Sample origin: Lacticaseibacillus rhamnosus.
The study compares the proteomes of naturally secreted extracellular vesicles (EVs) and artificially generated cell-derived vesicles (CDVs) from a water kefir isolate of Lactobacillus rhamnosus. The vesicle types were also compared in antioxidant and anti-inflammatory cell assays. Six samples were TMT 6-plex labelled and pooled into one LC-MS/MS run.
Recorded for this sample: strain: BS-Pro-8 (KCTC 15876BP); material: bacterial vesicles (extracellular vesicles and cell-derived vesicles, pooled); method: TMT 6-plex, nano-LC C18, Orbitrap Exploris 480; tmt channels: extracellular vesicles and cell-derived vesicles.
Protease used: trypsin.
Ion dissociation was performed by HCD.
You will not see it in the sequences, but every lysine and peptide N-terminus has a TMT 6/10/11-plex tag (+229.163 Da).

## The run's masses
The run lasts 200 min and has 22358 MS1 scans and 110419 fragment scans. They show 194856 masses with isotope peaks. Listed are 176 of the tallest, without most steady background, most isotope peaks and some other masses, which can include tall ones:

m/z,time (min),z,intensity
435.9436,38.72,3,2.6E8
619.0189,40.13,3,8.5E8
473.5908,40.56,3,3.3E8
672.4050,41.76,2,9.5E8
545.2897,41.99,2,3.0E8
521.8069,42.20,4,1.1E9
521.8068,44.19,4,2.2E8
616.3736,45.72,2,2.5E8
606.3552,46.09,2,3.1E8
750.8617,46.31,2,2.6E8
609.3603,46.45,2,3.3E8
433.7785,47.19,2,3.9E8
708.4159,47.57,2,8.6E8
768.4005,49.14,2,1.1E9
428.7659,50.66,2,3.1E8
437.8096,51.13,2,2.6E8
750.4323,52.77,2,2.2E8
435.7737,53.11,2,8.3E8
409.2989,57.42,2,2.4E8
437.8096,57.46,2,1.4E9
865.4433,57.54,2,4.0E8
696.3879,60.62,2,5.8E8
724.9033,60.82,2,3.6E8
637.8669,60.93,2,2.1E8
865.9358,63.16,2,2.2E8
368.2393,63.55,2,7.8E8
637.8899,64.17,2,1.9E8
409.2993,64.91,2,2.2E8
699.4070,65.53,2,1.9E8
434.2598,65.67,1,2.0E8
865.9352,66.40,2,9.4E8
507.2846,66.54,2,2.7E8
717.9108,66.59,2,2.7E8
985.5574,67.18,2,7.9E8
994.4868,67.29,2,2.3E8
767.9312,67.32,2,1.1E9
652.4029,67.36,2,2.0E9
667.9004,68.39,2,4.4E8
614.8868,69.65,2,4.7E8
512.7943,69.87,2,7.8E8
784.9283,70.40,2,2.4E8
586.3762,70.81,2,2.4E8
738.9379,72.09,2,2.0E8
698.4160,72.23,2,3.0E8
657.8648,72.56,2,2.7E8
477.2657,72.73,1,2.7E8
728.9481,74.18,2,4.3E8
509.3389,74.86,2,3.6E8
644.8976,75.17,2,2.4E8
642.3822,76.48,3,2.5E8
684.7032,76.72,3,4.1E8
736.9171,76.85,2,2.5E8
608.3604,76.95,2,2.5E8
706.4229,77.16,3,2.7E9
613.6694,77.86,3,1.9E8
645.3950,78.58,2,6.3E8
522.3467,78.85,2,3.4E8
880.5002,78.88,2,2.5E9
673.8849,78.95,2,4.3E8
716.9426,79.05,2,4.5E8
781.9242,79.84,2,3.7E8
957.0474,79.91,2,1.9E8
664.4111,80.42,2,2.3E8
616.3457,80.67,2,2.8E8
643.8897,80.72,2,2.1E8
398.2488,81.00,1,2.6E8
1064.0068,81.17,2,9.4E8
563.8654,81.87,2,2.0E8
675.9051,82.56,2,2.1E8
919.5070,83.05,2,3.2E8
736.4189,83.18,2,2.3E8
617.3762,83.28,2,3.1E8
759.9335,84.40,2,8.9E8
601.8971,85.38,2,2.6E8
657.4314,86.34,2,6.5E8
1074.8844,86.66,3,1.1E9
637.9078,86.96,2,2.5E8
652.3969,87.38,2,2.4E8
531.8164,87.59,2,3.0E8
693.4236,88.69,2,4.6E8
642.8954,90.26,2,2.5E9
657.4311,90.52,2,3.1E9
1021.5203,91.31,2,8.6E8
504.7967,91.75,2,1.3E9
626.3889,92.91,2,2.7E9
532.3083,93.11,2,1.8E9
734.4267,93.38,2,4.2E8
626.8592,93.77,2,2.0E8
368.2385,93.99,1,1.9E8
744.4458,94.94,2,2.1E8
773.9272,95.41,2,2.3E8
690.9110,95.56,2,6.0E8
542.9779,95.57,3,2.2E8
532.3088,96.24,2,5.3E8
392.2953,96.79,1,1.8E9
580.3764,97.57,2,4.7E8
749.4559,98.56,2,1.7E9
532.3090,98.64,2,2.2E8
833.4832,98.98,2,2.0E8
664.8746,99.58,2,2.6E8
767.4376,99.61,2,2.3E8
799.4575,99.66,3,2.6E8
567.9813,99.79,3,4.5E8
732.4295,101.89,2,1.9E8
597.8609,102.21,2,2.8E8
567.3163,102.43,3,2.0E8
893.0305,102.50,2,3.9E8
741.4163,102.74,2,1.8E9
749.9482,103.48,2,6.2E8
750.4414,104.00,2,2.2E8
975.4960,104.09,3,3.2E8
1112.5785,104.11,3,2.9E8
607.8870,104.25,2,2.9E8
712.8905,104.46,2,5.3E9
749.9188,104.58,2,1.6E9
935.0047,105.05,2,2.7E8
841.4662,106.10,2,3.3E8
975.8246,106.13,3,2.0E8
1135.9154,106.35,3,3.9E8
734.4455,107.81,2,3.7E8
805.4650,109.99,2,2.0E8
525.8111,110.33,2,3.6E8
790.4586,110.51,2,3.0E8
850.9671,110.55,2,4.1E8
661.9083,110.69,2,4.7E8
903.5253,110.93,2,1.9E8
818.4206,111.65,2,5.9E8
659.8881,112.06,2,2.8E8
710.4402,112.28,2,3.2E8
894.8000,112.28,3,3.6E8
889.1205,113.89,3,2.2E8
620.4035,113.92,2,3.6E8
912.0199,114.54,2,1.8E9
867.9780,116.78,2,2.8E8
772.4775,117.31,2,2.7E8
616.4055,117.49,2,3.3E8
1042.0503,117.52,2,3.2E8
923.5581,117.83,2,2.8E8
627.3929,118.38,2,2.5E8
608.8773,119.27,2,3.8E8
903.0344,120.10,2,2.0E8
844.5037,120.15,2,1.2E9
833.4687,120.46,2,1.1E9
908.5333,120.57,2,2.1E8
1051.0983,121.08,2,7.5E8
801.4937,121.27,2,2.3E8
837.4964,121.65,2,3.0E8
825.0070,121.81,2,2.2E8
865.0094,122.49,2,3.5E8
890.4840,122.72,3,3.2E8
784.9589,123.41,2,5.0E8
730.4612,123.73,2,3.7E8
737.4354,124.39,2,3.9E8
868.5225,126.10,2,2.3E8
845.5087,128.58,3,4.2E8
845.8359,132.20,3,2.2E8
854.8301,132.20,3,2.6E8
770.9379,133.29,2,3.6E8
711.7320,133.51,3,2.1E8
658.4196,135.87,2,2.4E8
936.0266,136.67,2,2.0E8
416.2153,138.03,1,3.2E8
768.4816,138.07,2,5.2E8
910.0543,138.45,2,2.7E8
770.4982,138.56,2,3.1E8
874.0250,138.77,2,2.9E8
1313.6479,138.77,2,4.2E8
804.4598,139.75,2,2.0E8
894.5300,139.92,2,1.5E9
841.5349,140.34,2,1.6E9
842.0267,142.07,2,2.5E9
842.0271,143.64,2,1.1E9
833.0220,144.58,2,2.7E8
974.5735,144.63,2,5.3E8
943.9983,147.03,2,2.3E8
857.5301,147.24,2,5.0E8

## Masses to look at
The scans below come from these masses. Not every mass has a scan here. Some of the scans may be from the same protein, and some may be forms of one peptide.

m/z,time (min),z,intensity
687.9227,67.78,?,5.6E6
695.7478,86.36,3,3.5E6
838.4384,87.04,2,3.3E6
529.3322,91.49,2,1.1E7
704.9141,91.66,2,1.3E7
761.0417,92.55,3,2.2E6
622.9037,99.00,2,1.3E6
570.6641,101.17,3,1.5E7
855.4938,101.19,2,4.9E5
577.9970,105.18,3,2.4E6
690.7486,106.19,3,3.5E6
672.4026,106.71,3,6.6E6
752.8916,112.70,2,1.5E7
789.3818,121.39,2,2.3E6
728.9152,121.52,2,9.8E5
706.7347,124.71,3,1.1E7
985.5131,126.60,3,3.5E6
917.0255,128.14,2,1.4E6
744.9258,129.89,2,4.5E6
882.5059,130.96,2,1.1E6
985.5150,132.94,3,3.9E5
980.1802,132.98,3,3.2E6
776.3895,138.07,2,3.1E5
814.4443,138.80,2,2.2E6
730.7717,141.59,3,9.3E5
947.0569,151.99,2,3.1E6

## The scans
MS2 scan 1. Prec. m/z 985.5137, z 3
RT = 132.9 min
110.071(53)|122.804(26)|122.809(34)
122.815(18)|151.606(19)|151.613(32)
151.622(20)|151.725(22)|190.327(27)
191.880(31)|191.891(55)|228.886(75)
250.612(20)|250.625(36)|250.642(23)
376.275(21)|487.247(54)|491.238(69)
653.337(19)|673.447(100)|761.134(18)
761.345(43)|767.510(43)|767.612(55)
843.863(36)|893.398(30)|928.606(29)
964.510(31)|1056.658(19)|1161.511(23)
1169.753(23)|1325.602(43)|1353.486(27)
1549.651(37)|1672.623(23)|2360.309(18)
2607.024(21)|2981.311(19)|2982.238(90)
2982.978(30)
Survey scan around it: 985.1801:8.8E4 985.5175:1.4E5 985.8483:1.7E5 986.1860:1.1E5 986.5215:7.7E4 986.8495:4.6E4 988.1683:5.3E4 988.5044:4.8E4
Ranking:
1. SM[Oxidation]PQADSDDDELHVIQGVVPSLK, probability 0.90
Source protein: ABC transporter ATP-binding protein (BWR10_07820, A0A179XRN4)
What each peak is: 110.071 is immonium H, 376.275 is y1, 673.447 is y4, 843.863 is b13^2, 893.398 is b14^2, 928.606 is y7, 1056.658 is y8, 1169.753 is y9, 1549.651 is b12

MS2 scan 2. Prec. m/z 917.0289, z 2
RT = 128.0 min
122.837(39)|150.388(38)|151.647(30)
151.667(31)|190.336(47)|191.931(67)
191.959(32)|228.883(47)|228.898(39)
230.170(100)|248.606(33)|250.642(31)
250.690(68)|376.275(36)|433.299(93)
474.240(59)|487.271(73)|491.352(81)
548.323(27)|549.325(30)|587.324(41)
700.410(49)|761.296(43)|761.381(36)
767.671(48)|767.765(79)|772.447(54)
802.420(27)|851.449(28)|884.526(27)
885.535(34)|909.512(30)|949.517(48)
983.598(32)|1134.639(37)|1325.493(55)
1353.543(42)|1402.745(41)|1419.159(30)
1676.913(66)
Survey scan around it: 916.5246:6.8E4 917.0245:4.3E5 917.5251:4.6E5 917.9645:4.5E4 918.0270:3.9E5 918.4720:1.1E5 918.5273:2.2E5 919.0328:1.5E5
Ranking:
1. DEILAIVGESGSGK, probability 0.85
Source protein: ABC transporter ATP-binding protein (BWR10_07820, A0A179XRN4)
What each peak is: 230.170 is intact tag, 376.275 is y1, 433.299 is y2, 474.240 is b2, 587.324 is b3, 700.410 is b4, 884.526 is b6, 949.517 is y8, 983.598 is b7

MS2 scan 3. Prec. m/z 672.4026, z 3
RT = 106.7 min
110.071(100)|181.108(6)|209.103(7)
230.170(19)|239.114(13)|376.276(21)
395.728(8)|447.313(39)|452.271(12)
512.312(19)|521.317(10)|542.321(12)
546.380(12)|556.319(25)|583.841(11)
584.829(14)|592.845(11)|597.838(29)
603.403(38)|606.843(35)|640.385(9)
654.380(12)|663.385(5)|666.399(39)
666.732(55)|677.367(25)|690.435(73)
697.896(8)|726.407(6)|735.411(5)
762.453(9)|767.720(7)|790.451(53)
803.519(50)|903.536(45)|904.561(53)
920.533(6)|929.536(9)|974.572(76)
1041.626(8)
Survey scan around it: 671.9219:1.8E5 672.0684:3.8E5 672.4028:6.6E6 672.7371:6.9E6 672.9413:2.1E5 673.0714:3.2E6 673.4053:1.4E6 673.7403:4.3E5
Ranking:
1. TSTTGLLAHTLSGVAK, probability 0.99
Source protein: UDP-N-acetylmuramate--L-alanine ligase (murC, A0AAX0K1A8)
What each peak is: 110.071 is immonium H, 181.108 is int(AH-CO), 209.103 is int(AH), 230.170 is intact tag, 239.114 is int(HT), 376.276 is y1, 447.313 is y2, 512.312 is y8-H2O^2, 521.317 is y8^2, 546.380 is y3, 556.319 is b9^2, 597.838 is b10-H2O^2, 603.403 is y4, 606.843 is b10^2, 654.380 is b11-H2O^2, 663.385 is b11^2, 666.399 is p-H2O^3, 666.732 is p-NH3^3, 677.367 is b5, 690.435 is y5, 697.896 is b12-H2O^2, 726.407 is b13-H2O^2, 735.411 is b13^2, 762.453 is a6, 790.451 is b6, 803.519 is y6, 903.536 is b7, 904.561 is y7, 974.572 is b8, 1041.626 is y8

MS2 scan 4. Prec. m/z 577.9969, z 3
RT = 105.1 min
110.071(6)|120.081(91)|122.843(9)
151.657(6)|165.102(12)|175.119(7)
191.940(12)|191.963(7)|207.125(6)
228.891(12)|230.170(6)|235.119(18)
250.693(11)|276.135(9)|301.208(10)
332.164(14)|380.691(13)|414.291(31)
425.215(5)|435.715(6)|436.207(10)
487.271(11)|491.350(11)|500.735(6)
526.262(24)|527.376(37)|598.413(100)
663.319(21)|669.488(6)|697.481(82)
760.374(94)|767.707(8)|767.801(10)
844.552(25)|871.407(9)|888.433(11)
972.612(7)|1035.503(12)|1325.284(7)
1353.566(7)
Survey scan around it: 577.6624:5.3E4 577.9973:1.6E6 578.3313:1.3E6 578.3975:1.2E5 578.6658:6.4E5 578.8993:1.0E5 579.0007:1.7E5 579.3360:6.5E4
Ranking:
1. AIIAVFQPHTYSR, probability 0.99
Source protein: UDP-N-acetylmuramate--L-alanine ligase (murC, A0AAX0K1A8)
What each peak is: 110.071 is immonium H, 120.081 is immonium F, 175.119 is y1, 207.125 is int(PH-CO), 230.170 is intact tag, 235.119 is int(PH), 276.135 is int(FQ), 301.208 is b1, 332.164 is y5^2, 380.691 is y6^2, 414.291 is b2, 425.215 is y3, 435.715 is y7-H2O^2, 436.207 is y7-NH3^2, 526.262 is y4, 527.376 is b3, 598.413 is b4, 663.319 is y5, 669.488 is a5, 697.481 is b5, 760.374 is y6, 844.552 is b6, 871.407 is y7-NH3, 888.433 is y7, 972.612 is b7, 1035.503 is y8

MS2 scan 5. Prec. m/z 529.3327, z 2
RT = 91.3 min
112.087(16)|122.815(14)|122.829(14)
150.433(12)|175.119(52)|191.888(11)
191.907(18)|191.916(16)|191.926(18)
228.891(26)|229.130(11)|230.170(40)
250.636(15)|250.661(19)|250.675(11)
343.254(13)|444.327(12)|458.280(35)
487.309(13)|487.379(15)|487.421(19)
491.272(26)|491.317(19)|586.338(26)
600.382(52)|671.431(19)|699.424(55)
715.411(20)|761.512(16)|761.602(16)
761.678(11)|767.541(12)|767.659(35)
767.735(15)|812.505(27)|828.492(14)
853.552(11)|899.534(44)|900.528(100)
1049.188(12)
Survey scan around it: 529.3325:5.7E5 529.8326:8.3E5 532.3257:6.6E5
Ranking:
1. LDAGLIAR, probability 0.90
Source protein: UDP-N-acetylmuramate--L-alanine ligase (murC, A0AAX0K1A8)
What each peak is: 112.087 is immonium R-NH3, 175.119 is y1, 229.130 is y2-NH3, 230.170 is intact tag, 343.254 is b1, 458.280 is b2, 586.338 is b4, 600.382 is y6, 671.431 is a5, 699.424 is b5, 715.411 is y7, 812.505 is b6

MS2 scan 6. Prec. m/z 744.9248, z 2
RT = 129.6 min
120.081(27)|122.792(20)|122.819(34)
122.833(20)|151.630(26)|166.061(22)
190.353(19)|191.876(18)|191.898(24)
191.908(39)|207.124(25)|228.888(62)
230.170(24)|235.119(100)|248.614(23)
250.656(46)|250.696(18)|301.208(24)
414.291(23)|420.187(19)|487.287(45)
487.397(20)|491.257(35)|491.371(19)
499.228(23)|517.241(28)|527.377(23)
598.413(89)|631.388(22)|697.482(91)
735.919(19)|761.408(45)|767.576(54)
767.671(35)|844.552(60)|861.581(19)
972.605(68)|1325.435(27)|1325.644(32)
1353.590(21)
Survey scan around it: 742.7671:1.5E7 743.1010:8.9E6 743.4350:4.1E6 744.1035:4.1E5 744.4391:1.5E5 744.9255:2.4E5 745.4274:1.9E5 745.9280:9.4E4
Relative to scan 4, the neutral mass is about 243.13 Da lighter. Recurring here: that scan's b1, b2, b3, b4, b5, b6 and b7. Shifted by that mass: scan 4's y5 to 420.187 (y3 here), y6 to 517.241 (y4 here).
Ranking:
1. AIIAVFQPHTY, probability 0.99
Source protein: UDP-N-acetylmuramate--L-alanine ligase (murC, A0AAX0K1A8)
What each peak is: 120.081 is immonium F, 230.170 is intact tag, 301.208 is b1, 414.291 is b2, 420.187 is y3, 499.228 is y4-H2O, 517.241 is y4, 527.377 is b3, 598.413 is b4, 697.482 is b5, 735.919 is p-H2O^2, 844.552 is b6, 972.605 is b7

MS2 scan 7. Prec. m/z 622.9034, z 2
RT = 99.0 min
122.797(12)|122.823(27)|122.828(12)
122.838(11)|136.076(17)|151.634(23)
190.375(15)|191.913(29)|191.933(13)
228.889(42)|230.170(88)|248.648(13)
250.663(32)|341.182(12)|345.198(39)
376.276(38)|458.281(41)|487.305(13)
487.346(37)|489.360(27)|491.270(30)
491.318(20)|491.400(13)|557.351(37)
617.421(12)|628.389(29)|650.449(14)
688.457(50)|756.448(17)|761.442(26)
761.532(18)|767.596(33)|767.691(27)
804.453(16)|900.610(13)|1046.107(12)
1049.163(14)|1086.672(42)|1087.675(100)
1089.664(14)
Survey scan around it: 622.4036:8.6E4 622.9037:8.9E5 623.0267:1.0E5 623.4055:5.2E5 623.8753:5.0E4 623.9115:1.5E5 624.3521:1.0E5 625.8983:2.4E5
Ranking:
1. DIVAQIK, probability 0.70
2. DLVAQLK, probability 0.25
Mass alone cannot separate the I and L versions.
Source protein: UDP-N-acetylmuramate--L-alanine ligase (murC, A0AAX0K1A8)
What each peak is for the first candidate: 230.170 is intact tag, 345.198 is b1, 376.276 is y1, 458.281 is b2, 489.360 is y2, 557.351 is b3, 617.421 is y3, 628.389 is b4, 688.457 is y4, 756.448 is b5, 900.610 is y6

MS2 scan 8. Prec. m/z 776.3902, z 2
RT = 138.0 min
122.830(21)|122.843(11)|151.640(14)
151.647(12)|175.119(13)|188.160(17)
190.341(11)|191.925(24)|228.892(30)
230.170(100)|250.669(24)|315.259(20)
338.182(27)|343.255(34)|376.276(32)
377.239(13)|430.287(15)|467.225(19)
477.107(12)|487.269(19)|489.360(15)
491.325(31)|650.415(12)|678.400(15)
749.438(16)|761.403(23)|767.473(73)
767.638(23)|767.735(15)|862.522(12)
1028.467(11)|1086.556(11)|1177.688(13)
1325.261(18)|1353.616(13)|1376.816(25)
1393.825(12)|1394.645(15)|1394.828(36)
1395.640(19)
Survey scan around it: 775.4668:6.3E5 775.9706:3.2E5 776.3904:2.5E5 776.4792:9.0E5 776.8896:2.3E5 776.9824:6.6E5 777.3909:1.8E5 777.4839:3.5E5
Ranking:
1. FFVFEADEYR, probability 0.90
Source protein: UDP-N-acetylmuramate--L-alanine ligase (murC, A0AAX0K1A8)
What each peak is: 175.119 is y1, 230.170 is intact tag, 338.182 is y2, 377.239 is b1, 467.225 is y3, 1028.467 is y8

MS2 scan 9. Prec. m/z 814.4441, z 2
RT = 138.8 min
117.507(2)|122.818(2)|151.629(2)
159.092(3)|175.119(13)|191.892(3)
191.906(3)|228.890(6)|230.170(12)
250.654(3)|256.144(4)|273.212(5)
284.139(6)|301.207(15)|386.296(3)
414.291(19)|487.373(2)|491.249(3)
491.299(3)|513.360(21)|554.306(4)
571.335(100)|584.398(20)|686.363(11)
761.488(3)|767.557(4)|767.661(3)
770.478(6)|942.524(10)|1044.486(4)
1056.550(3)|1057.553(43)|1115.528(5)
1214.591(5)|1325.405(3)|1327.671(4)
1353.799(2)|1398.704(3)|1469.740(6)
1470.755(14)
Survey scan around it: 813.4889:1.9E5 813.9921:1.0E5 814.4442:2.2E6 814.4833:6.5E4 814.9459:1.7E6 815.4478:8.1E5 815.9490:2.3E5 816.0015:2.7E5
Ranking:
1. AIVAWGDDPWLR, probability 0.99
Source protein: UDP-N-acetylmuramate--L-alanine ligase (murC, A0AAX0K1A8)
What each peak is: 159.092 is immonium W, 175.119 is y1, 230.170 is intact tag, 256.144 is int(PW-CO), 273.212 is a1, 284.139 is int(PW), 301.207 is b1, 386.296 is a2, 414.291 is b2, 513.360 is b3, 554.306 is y4-NH3, 571.335 is y4, 584.398 is b4, 686.363 is y5, 770.478 is b5, 942.524 is b7, 1044.486 is y8, 1057.553 is b8, 1115.528 is y9, 1214.591 is y10, 1327.671 is y11

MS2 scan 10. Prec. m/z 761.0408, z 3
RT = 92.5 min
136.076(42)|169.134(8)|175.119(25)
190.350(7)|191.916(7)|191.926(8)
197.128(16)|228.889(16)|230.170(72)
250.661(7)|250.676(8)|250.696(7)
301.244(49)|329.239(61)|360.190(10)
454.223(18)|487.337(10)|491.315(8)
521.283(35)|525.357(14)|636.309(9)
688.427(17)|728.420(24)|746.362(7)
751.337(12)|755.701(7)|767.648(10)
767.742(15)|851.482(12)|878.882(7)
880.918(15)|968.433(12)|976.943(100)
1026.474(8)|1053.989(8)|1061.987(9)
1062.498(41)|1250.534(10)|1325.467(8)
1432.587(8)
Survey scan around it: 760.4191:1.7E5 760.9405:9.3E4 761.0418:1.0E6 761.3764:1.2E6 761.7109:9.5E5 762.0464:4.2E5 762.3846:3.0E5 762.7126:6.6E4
Ranking:
1. VPVYYYGTSDRDDFQAR, probability 0.99
Source protein: UDP-N-acetylmuramate--L-alanine ligase (murC, A0AAX0K1A8)
What each peak is: 136.076 is immonium Y, 169.134 is int(PV-CO), 175.119 is y1, 197.128 is int(PV), 230.170 is intact tag, 301.244 is a1, 329.239 is b1, 360.190 is int(PVY), 454.223 is y7^2, 521.283 is y4, 525.357 is b3, 636.309 is y5, 688.427 is b4, 751.337 is y6, 851.482 is b5, 878.882 is y14^2, 880.918 is b13^2, 968.433 is y16-NH3^2, 976.943 is y16^2, 1250.534 is y11-NH3

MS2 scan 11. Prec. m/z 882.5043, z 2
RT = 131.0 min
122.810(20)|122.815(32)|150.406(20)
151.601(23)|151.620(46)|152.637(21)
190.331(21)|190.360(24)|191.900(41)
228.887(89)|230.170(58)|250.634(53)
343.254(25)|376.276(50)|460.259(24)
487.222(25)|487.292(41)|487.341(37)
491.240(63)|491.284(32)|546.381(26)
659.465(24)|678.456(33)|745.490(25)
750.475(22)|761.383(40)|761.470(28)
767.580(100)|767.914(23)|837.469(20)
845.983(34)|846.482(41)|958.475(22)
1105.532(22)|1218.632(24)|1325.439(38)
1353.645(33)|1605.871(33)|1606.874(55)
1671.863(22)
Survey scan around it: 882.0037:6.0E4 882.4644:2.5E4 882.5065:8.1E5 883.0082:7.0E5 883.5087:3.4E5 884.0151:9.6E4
Ranking:
1. TEATYYFIGIK, probability 0.90
Source protein: UDP-N-acetylmuramate--L-alanine ligase (murC, A0AAX0K1A8)
What each peak is: 230.170 is intact tag, 376.276 is y1, 460.259 is b2, 546.381 is y3, 659.465 is y4, 958.475 is b6, 1105.532 is b7, 1218.632 is b8

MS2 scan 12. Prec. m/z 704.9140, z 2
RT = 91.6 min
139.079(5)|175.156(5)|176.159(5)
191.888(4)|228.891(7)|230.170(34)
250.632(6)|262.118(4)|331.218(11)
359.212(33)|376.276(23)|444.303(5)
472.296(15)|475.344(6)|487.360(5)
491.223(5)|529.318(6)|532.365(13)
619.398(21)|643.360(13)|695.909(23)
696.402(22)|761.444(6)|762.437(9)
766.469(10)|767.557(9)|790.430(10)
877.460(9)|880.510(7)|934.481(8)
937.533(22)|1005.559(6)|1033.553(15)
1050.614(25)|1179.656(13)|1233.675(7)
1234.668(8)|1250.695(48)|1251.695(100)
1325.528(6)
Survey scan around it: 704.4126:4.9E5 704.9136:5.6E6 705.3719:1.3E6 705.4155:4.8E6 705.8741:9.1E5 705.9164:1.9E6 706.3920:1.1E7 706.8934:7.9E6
Ranking:
1. ELGNFSGVK, probability 0.99
Source protein: UDP-N-acetylmuramate--L-alanine ligase (murC, A0AAX0K1A8)
What each peak is: 230.170 is intact tag, 262.118 is int(NF), 331.218 is a1, 359.212 is b1, 376.276 is y1, 444.303 is a2, 472.296 is b2, 475.344 is y2, 529.318 is b3, 532.365 is y3, 619.398 is y4, 643.360 is b4, 695.909 is p-H2O^2, 696.402 is p-NH3^2, 762.437 is a5, 766.469 is y5, 790.430 is b5, 877.460 is b6, 880.510 is y6, 934.481 is b7, 937.533 is y7, 1005.559 is a8, 1033.553 is b8, 1050.614 is y8

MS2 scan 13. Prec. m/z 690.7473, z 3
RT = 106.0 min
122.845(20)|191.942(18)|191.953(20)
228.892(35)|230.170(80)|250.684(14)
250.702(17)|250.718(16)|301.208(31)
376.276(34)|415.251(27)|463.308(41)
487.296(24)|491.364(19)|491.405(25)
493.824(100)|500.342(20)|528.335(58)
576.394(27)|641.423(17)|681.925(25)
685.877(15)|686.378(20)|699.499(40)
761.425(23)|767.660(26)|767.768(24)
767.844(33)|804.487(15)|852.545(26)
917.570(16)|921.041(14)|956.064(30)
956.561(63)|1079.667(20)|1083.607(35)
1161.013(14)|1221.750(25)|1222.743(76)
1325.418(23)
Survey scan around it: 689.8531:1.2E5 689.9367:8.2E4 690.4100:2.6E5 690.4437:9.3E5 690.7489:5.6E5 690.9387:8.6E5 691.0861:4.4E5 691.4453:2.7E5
Ranking:
1. GAAVIQQADMRPLLK isolated at M+1, probability 0.60
Source protein: UDP-N-acetylmuramate--L-alanine ligase (murC, A0AAX0K1A8), if the peptide is right
What each peak is: 230.170 is intact tag, 376.276 is y1, 493.824 is y6^2, 500.342 is a4, 528.335 is b4, 641.423 is b5, 685.877 is b11^2, 686.378 is b11^2 13C, 699.499 is y4, 1083.607 is b9

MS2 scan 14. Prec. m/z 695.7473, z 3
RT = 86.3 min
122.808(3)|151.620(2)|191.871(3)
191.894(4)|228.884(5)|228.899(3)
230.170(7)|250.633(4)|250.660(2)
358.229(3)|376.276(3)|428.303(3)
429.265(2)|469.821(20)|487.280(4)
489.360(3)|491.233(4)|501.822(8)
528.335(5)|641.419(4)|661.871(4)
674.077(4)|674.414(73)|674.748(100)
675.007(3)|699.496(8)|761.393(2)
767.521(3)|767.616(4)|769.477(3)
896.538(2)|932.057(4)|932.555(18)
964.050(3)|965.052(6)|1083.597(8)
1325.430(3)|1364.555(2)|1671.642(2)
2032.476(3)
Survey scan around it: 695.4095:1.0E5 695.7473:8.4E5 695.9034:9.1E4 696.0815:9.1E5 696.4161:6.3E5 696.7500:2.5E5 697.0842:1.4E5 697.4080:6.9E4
Ranking:
1. GAAVIQQADM[Oxidation]RPLLK, probability 0.90
Source protein: UDP-N-acetylmuramate--L-alanine ligase (murC, A0AAX0K1A8)
What each peak is: 230.170 is intact tag, 358.229 is b2, 376.276 is y1, 428.303 is y5^2, 429.265 is b3, 469.821 is y6-CH4SO^2, 489.360 is y2, 501.822 is y6^2, 528.335 is b4, 641.419 is b5, 674.414 is p-CH4SO^3, 674.748 is p-CH4SO^3 13C, 699.496 is y4, 769.477 is b6, 1083.597 is b9

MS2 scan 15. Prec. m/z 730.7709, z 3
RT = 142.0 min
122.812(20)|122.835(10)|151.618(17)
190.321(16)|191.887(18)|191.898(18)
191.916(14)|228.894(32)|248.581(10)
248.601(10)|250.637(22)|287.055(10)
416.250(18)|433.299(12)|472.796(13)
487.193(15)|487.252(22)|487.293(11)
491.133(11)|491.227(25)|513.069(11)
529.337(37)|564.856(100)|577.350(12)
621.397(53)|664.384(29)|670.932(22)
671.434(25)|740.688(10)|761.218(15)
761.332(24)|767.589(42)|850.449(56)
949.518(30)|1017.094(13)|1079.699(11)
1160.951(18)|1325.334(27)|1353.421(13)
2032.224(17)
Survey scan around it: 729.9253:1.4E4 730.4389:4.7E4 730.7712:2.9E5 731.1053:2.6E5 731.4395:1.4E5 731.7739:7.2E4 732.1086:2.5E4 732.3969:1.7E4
Ranking:
1. KDEILAIVGESGSGK, probability 0.99
Source protein: ABC transporter ATP-binding protein (BWR10_07820, A0A179XRN4)
What each peak is: 416.250 is b3^2, 433.299 is y2, 472.796 is b4^2, 529.337 is b5^2, 564.856 is b6^2, 577.350 is y4, 621.397 is b7^2, 664.384 is y5, 670.932 is b8^2, 671.434 is b8^2 13C, 850.449 is y7, 949.518 is y8

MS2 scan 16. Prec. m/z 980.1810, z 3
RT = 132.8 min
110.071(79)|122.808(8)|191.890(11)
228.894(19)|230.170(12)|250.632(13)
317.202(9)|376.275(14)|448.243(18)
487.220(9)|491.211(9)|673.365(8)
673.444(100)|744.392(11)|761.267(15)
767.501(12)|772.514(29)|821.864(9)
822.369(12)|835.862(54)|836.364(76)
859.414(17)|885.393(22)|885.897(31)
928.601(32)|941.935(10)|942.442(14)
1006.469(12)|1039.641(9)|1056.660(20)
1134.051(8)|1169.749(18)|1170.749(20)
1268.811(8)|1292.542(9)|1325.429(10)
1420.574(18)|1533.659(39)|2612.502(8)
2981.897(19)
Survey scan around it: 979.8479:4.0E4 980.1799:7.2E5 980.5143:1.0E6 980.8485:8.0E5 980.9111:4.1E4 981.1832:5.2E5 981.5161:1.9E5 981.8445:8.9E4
Relative to scan 1, this peptide measures about 16.00 Da lighter. The peaks in common include scan 1's y1, y4, y7, y8 and y9. Shifted by that mass, divided by the ion's charge: scan 1's b12 to 1533.659, b13^2 to 835.862, b14^2 to 885.393.
Ranking:
1. SMPQADSDDDELHVIQGVVPSLK, probability 0.99
Source protein: ABC transporter ATP-binding protein (BWR10_07820, A0A179XRN4)
What each peak is: 110.071 is immonium H, 230.170 is intact tag, 317.202 is b1, 376.275 is y1, 448.243 is b2, 673.444 is y4, 744.392 is b5, 772.514 is y5, 835.862 is b13^2, 836.364 is b13^2 13C, 859.414 is b6, 885.393 is b14^2, 885.897 is b14^2 13C, 928.601 is y7, 941.935 is b15^2, 942.442 is b15^2 13C, 1039.641 is y8-NH3, 1056.660 is y8, 1169.749 is y9, 1170.749 is y9 13C, 1268.811 is y10, 1420.574 is b11, 1533.659 is b12

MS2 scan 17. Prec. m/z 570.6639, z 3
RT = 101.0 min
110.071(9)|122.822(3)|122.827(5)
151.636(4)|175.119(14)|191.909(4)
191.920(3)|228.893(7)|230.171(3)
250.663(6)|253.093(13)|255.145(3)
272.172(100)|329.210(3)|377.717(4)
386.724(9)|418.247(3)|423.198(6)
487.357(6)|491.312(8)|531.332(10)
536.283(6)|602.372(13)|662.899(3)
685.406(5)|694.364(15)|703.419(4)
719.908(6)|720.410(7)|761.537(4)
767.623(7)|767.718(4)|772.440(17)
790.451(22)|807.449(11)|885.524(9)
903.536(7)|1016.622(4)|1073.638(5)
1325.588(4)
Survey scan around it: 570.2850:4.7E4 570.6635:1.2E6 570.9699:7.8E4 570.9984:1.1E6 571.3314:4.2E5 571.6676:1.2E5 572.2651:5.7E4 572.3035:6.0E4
Ranking:
1. STLATSIIGLHDPR, probability 0.99
Source protein: ABC transporter ATP-binding protein (BWR10_07820, A0A179XRN4)
What each peak is: 110.071 is immonium H, 175.119 is y1, 230.171 is intact tag, 253.093 is int(HD), 255.145 is y2-NH3, 272.172 is y2, 418.247 is b2, 423.198 is int(GLHD), 531.332 is b3, 602.372 is b4, 685.406 is b5-H2O, 694.364 is y6, 703.419 is b5, 719.908 is b12^2, 720.410 is b12^2 13C, 772.440 is b6-H2O, 790.451 is b6, 807.449 is y7, 885.524 is b7-H2O, 903.536 is b7, 1016.622 is b8, 1073.638 is b9

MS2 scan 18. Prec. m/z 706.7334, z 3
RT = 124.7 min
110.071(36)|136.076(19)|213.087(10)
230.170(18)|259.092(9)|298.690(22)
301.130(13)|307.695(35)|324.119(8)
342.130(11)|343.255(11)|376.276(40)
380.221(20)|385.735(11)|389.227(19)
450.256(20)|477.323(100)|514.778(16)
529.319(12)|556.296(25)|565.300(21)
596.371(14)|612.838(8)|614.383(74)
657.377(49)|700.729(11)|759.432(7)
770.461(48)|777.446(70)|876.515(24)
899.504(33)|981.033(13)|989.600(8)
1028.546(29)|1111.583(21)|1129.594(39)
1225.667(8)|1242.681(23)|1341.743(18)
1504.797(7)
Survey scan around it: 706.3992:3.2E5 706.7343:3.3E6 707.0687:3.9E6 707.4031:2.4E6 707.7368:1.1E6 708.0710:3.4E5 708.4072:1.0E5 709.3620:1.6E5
Ranking:
1. IGEQIEETLVYHTK, probability 0.99
Source protein: ABC transporter ATP-binding protein (BWR10_07820, A0A179XRN4)
What each peak is: 110.071 is immonium H, 136.076 is immonium Y, 230.170 is intact tag, 259.092 is int(EE), 298.690 is y3-H2O^2, 301.130 is int(YH), 307.695 is y3^2, 343.255 is b1, 376.276 is y1, 380.221 is y4-H2O^2, 389.227 is y4^2, 477.323 is y2, 529.319 is b3, 596.371 is y3-H2O, 614.383 is y3, 657.377 is b4, 700.729 is p-H2O^3, 759.432 is y4-H2O, 770.461 is b5, 777.446 is y4, 876.515 is y5, 899.504 is b6, 989.600 is y6, 1028.546 is b7, 1111.583 is b8-H2O, 1129.594 is b8, 1242.681 is b9, 1341.743 is b10, 1504.797 is b11

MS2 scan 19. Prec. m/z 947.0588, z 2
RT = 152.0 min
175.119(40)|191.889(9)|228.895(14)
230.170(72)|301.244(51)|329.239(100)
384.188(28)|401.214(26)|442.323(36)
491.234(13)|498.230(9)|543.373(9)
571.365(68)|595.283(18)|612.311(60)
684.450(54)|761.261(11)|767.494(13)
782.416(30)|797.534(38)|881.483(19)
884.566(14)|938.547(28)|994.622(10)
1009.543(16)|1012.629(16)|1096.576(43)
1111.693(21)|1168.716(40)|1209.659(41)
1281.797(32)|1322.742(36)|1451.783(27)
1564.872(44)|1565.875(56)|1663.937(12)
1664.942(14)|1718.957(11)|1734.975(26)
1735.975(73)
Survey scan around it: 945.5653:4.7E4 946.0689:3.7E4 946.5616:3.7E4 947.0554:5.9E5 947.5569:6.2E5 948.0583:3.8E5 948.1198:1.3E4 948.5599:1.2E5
Ranking:
1. VLELLSQVGIPNPER, probability 0.99
Source protein: ABC transporter ATP-binding protein (BWR10_07820, A0A179XRN4)
What each peak is: 175.119 is y1, 230.170 is intact tag, 301.244 is a1, 329.239 is b1, 384.188 is y3-NH3, 401.214 is y3, 442.323 is b2, 498.230 is y4-NH3, 543.373 is a3, 571.365 is b3, 595.283 is y5-NH3, 612.311 is y5, 684.450 is b4, 782.416 is y7, 797.534 is b5, 881.483 is y8, 884.566 is b6, 938.547 is p-NH3^2, 994.622 is b7-H2O, 1009.543 is y9, 1012.629 is b7, 1096.576 is y10, 1111.693 is b8, 1168.716 is b9, 1209.659 is y11, 1281.797 is b10, 1322.742 is y12, 1451.783 is y13, 1564.872 is y14, 1565.875 is y14 13C

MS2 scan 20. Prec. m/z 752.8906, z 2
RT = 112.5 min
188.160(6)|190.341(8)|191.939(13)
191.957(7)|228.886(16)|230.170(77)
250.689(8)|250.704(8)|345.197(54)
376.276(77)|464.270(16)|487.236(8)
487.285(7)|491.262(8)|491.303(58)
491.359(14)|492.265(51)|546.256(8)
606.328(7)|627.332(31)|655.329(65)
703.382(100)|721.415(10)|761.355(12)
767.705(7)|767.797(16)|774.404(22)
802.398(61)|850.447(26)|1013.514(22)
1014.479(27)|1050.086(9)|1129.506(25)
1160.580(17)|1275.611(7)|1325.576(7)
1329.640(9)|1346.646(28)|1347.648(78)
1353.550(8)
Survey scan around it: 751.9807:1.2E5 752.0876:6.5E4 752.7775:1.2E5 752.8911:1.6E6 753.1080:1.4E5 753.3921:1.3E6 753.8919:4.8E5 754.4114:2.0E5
Ranking:
1. DFYFPDDK, probability 0.99
Source protein: ABC transporter ATP-binding protein (BWR10_07820, A0A179XRN4)
What each peak is: 230.170 is intact tag, 345.197 is b1, 376.276 is y1, 464.270 is a2, 491.303 is y2, 492.265 is b2, 606.328 is y3, 627.332 is a3, 655.329 is b3, 703.382 is y4, 774.404 is a4, 802.398 is b4, 850.447 is y5, 1013.514 is y6, 1014.479 is b6, 1129.506 is b7, 1160.580 is y7

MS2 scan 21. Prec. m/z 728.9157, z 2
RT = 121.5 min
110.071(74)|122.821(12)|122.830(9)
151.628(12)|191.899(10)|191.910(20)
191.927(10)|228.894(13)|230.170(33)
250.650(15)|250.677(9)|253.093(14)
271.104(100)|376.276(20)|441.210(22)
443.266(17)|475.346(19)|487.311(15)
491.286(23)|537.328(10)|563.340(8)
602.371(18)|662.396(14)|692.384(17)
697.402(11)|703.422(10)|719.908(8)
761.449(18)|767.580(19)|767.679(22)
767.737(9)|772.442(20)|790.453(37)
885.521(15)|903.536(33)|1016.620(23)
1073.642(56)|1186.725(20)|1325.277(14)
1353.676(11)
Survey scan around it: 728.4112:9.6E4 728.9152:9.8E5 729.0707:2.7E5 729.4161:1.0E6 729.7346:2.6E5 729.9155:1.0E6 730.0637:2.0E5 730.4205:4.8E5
Against scan 17, the neutral mass is about 253.15 Da lighter. Shared peaks include that scan's b4, b5, b6, b7, b8 and b9. Shifted by that mass: that scan's y6 to 441.210 (y4 here).
Ranking:
1. STLATSIIGLHD, probability 0.99
Source protein: ABC transporter ATP-binding protein (BWR10_07820, A0A179XRN4)
What each peak is: 110.071 is immonium H, 230.170 is intact tag, 253.093 is y2-H2O, 271.104 is y2, 441.210 is y4, 602.371 is b4, 662.396 is b11^2, 703.422 is b5, 719.908 is p-H2O^2, 772.442 is b6-H2O, 790.453 is b6, 885.521 is b7-H2O, 903.536 is b7, 1016.620 is b8, 1073.642 is b9, 1186.725 is b10

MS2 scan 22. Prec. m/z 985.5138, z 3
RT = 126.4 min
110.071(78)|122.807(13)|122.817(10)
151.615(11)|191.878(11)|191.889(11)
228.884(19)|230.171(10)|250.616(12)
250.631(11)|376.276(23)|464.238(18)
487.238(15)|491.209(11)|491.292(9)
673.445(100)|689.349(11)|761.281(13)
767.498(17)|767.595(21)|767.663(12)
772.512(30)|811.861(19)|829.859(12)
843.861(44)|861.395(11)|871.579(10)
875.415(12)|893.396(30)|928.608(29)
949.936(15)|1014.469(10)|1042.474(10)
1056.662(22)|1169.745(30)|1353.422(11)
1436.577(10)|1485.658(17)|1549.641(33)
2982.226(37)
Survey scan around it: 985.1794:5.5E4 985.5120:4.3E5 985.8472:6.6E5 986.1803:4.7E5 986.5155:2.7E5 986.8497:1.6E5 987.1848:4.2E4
The same precursor as scan 1, but 6 min earlier. The peaks in common include that scan's b12, b13^2, b14^2, y1, y4, y7, y8 and y9.
Ranking:
1. SM[Oxidation]PQADSDDDELHVIQGVVPSLK, probability 0.99
Source protein: ABC transporter ATP-binding protein (BWR10_07820, A0A179XRN4)
What each peak is: 110.071 is immonium H, 230.171 is intact tag, 376.276 is y1, 464.238 is b2, 673.445 is y4, 689.349 is b4, 772.512 is y5, 843.861 is b13^2, 871.579 is y6, 875.415 is b6, 893.396 is b14^2, 928.608 is y7, 949.936 is b15^2, 1042.474 is b17^2, 1056.662 is y8, 1169.745 is y9, 1436.577 is b11, 1485.658 is b12-CH4SO, 1549.641 is b12

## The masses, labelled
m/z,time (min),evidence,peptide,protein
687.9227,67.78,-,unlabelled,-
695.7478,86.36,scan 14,GAAVIQQADM[Oxidation]RPLLK,murC
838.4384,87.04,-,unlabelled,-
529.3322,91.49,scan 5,LDAGLIAR,murC
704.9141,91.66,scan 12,ELGNFSGVK,murC
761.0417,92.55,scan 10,VPVYYYGTSDRDDFQAR,murC
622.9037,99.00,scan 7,DIVAQIK (I or L uncertain),murC
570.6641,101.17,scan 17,STLATSIIGLHDPR,ABC transporter ATP-binding protein (A0A179XRN4)
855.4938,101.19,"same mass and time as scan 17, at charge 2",STLATSIIGLHDPR,ABC transporter ATP-binding protein (A0A179XRN4)
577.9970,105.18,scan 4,AIIAVFQPHTYSR,murC
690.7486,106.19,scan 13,GAAVIQQADMRPLLK isolated at M+1 (uncertain),"murC, if the peptide is right"
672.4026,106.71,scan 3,TSTTGLLAHTLSGVAK,murC
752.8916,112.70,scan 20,DFYFPDDK,ABC transporter ATP-binding protein (A0A179XRN4)
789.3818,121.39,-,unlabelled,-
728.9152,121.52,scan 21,STLATSIIGLHD,ABC transporter ATP-binding protein (A0A179XRN4)
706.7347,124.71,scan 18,IGEQIEETLVYHTK,ABC transporter ATP-binding protein (A0A179XRN4)
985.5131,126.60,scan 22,SM[Oxidation]PQADSDDDELHVIQGVVPSLK,ABC transporter ATP-binding protein (A0A179XRN4)
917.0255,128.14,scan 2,DEILAIVGESGSGK,ABC transporter ATP-binding protein (A0A179XRN4)
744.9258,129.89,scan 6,AIIAVFQPHTY,murC
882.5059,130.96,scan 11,TEATYYFIGIK,murC
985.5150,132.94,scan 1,SM[Oxidation]PQADSDDDELHVIQGVVPSLK,ABC transporter ATP-binding protein (A0A179XRN4)
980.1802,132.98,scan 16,SMPQADSDDDELHVIQGVVPSLK,ABC transporter ATP-binding protein (A0A179XRN4)
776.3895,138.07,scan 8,FFVFEADEYR,murC
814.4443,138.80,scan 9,AIVAWGDDPWLR,murC
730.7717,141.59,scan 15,KDEILAIVGESGSGK,ABC transporter ATP-binding protein (A0A179XRN4)
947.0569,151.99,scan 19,VLELLSQVGIPNPER,ABC transporter ATP-binding protein (A0A179XRN4)

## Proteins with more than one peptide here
- Scans 1, 2, 15, 16, 17, 18, 19, 20, 21 and 22: 8 peptides of ABC transporter ATP-binding protein (BWR10_07820, A0A179XRN4). These scans cover residues 37-65, 113-126, 136-150, 261-283 and 326-333 of its 340 residues.
- Scans 3, 4, 5, 6, 7, 8, 9, 10, 11, 12 and 14: 11 peptides of UDP-N-acetylmuramate--L-alanine ligase (murC, A0AAX0K1A8). These scans cover residues 2-12, 115-130, 148-157, 201-212, 218-234, 282-298, 337-349 and 387-408 of its 436 residues. Scan 13 may belong here too.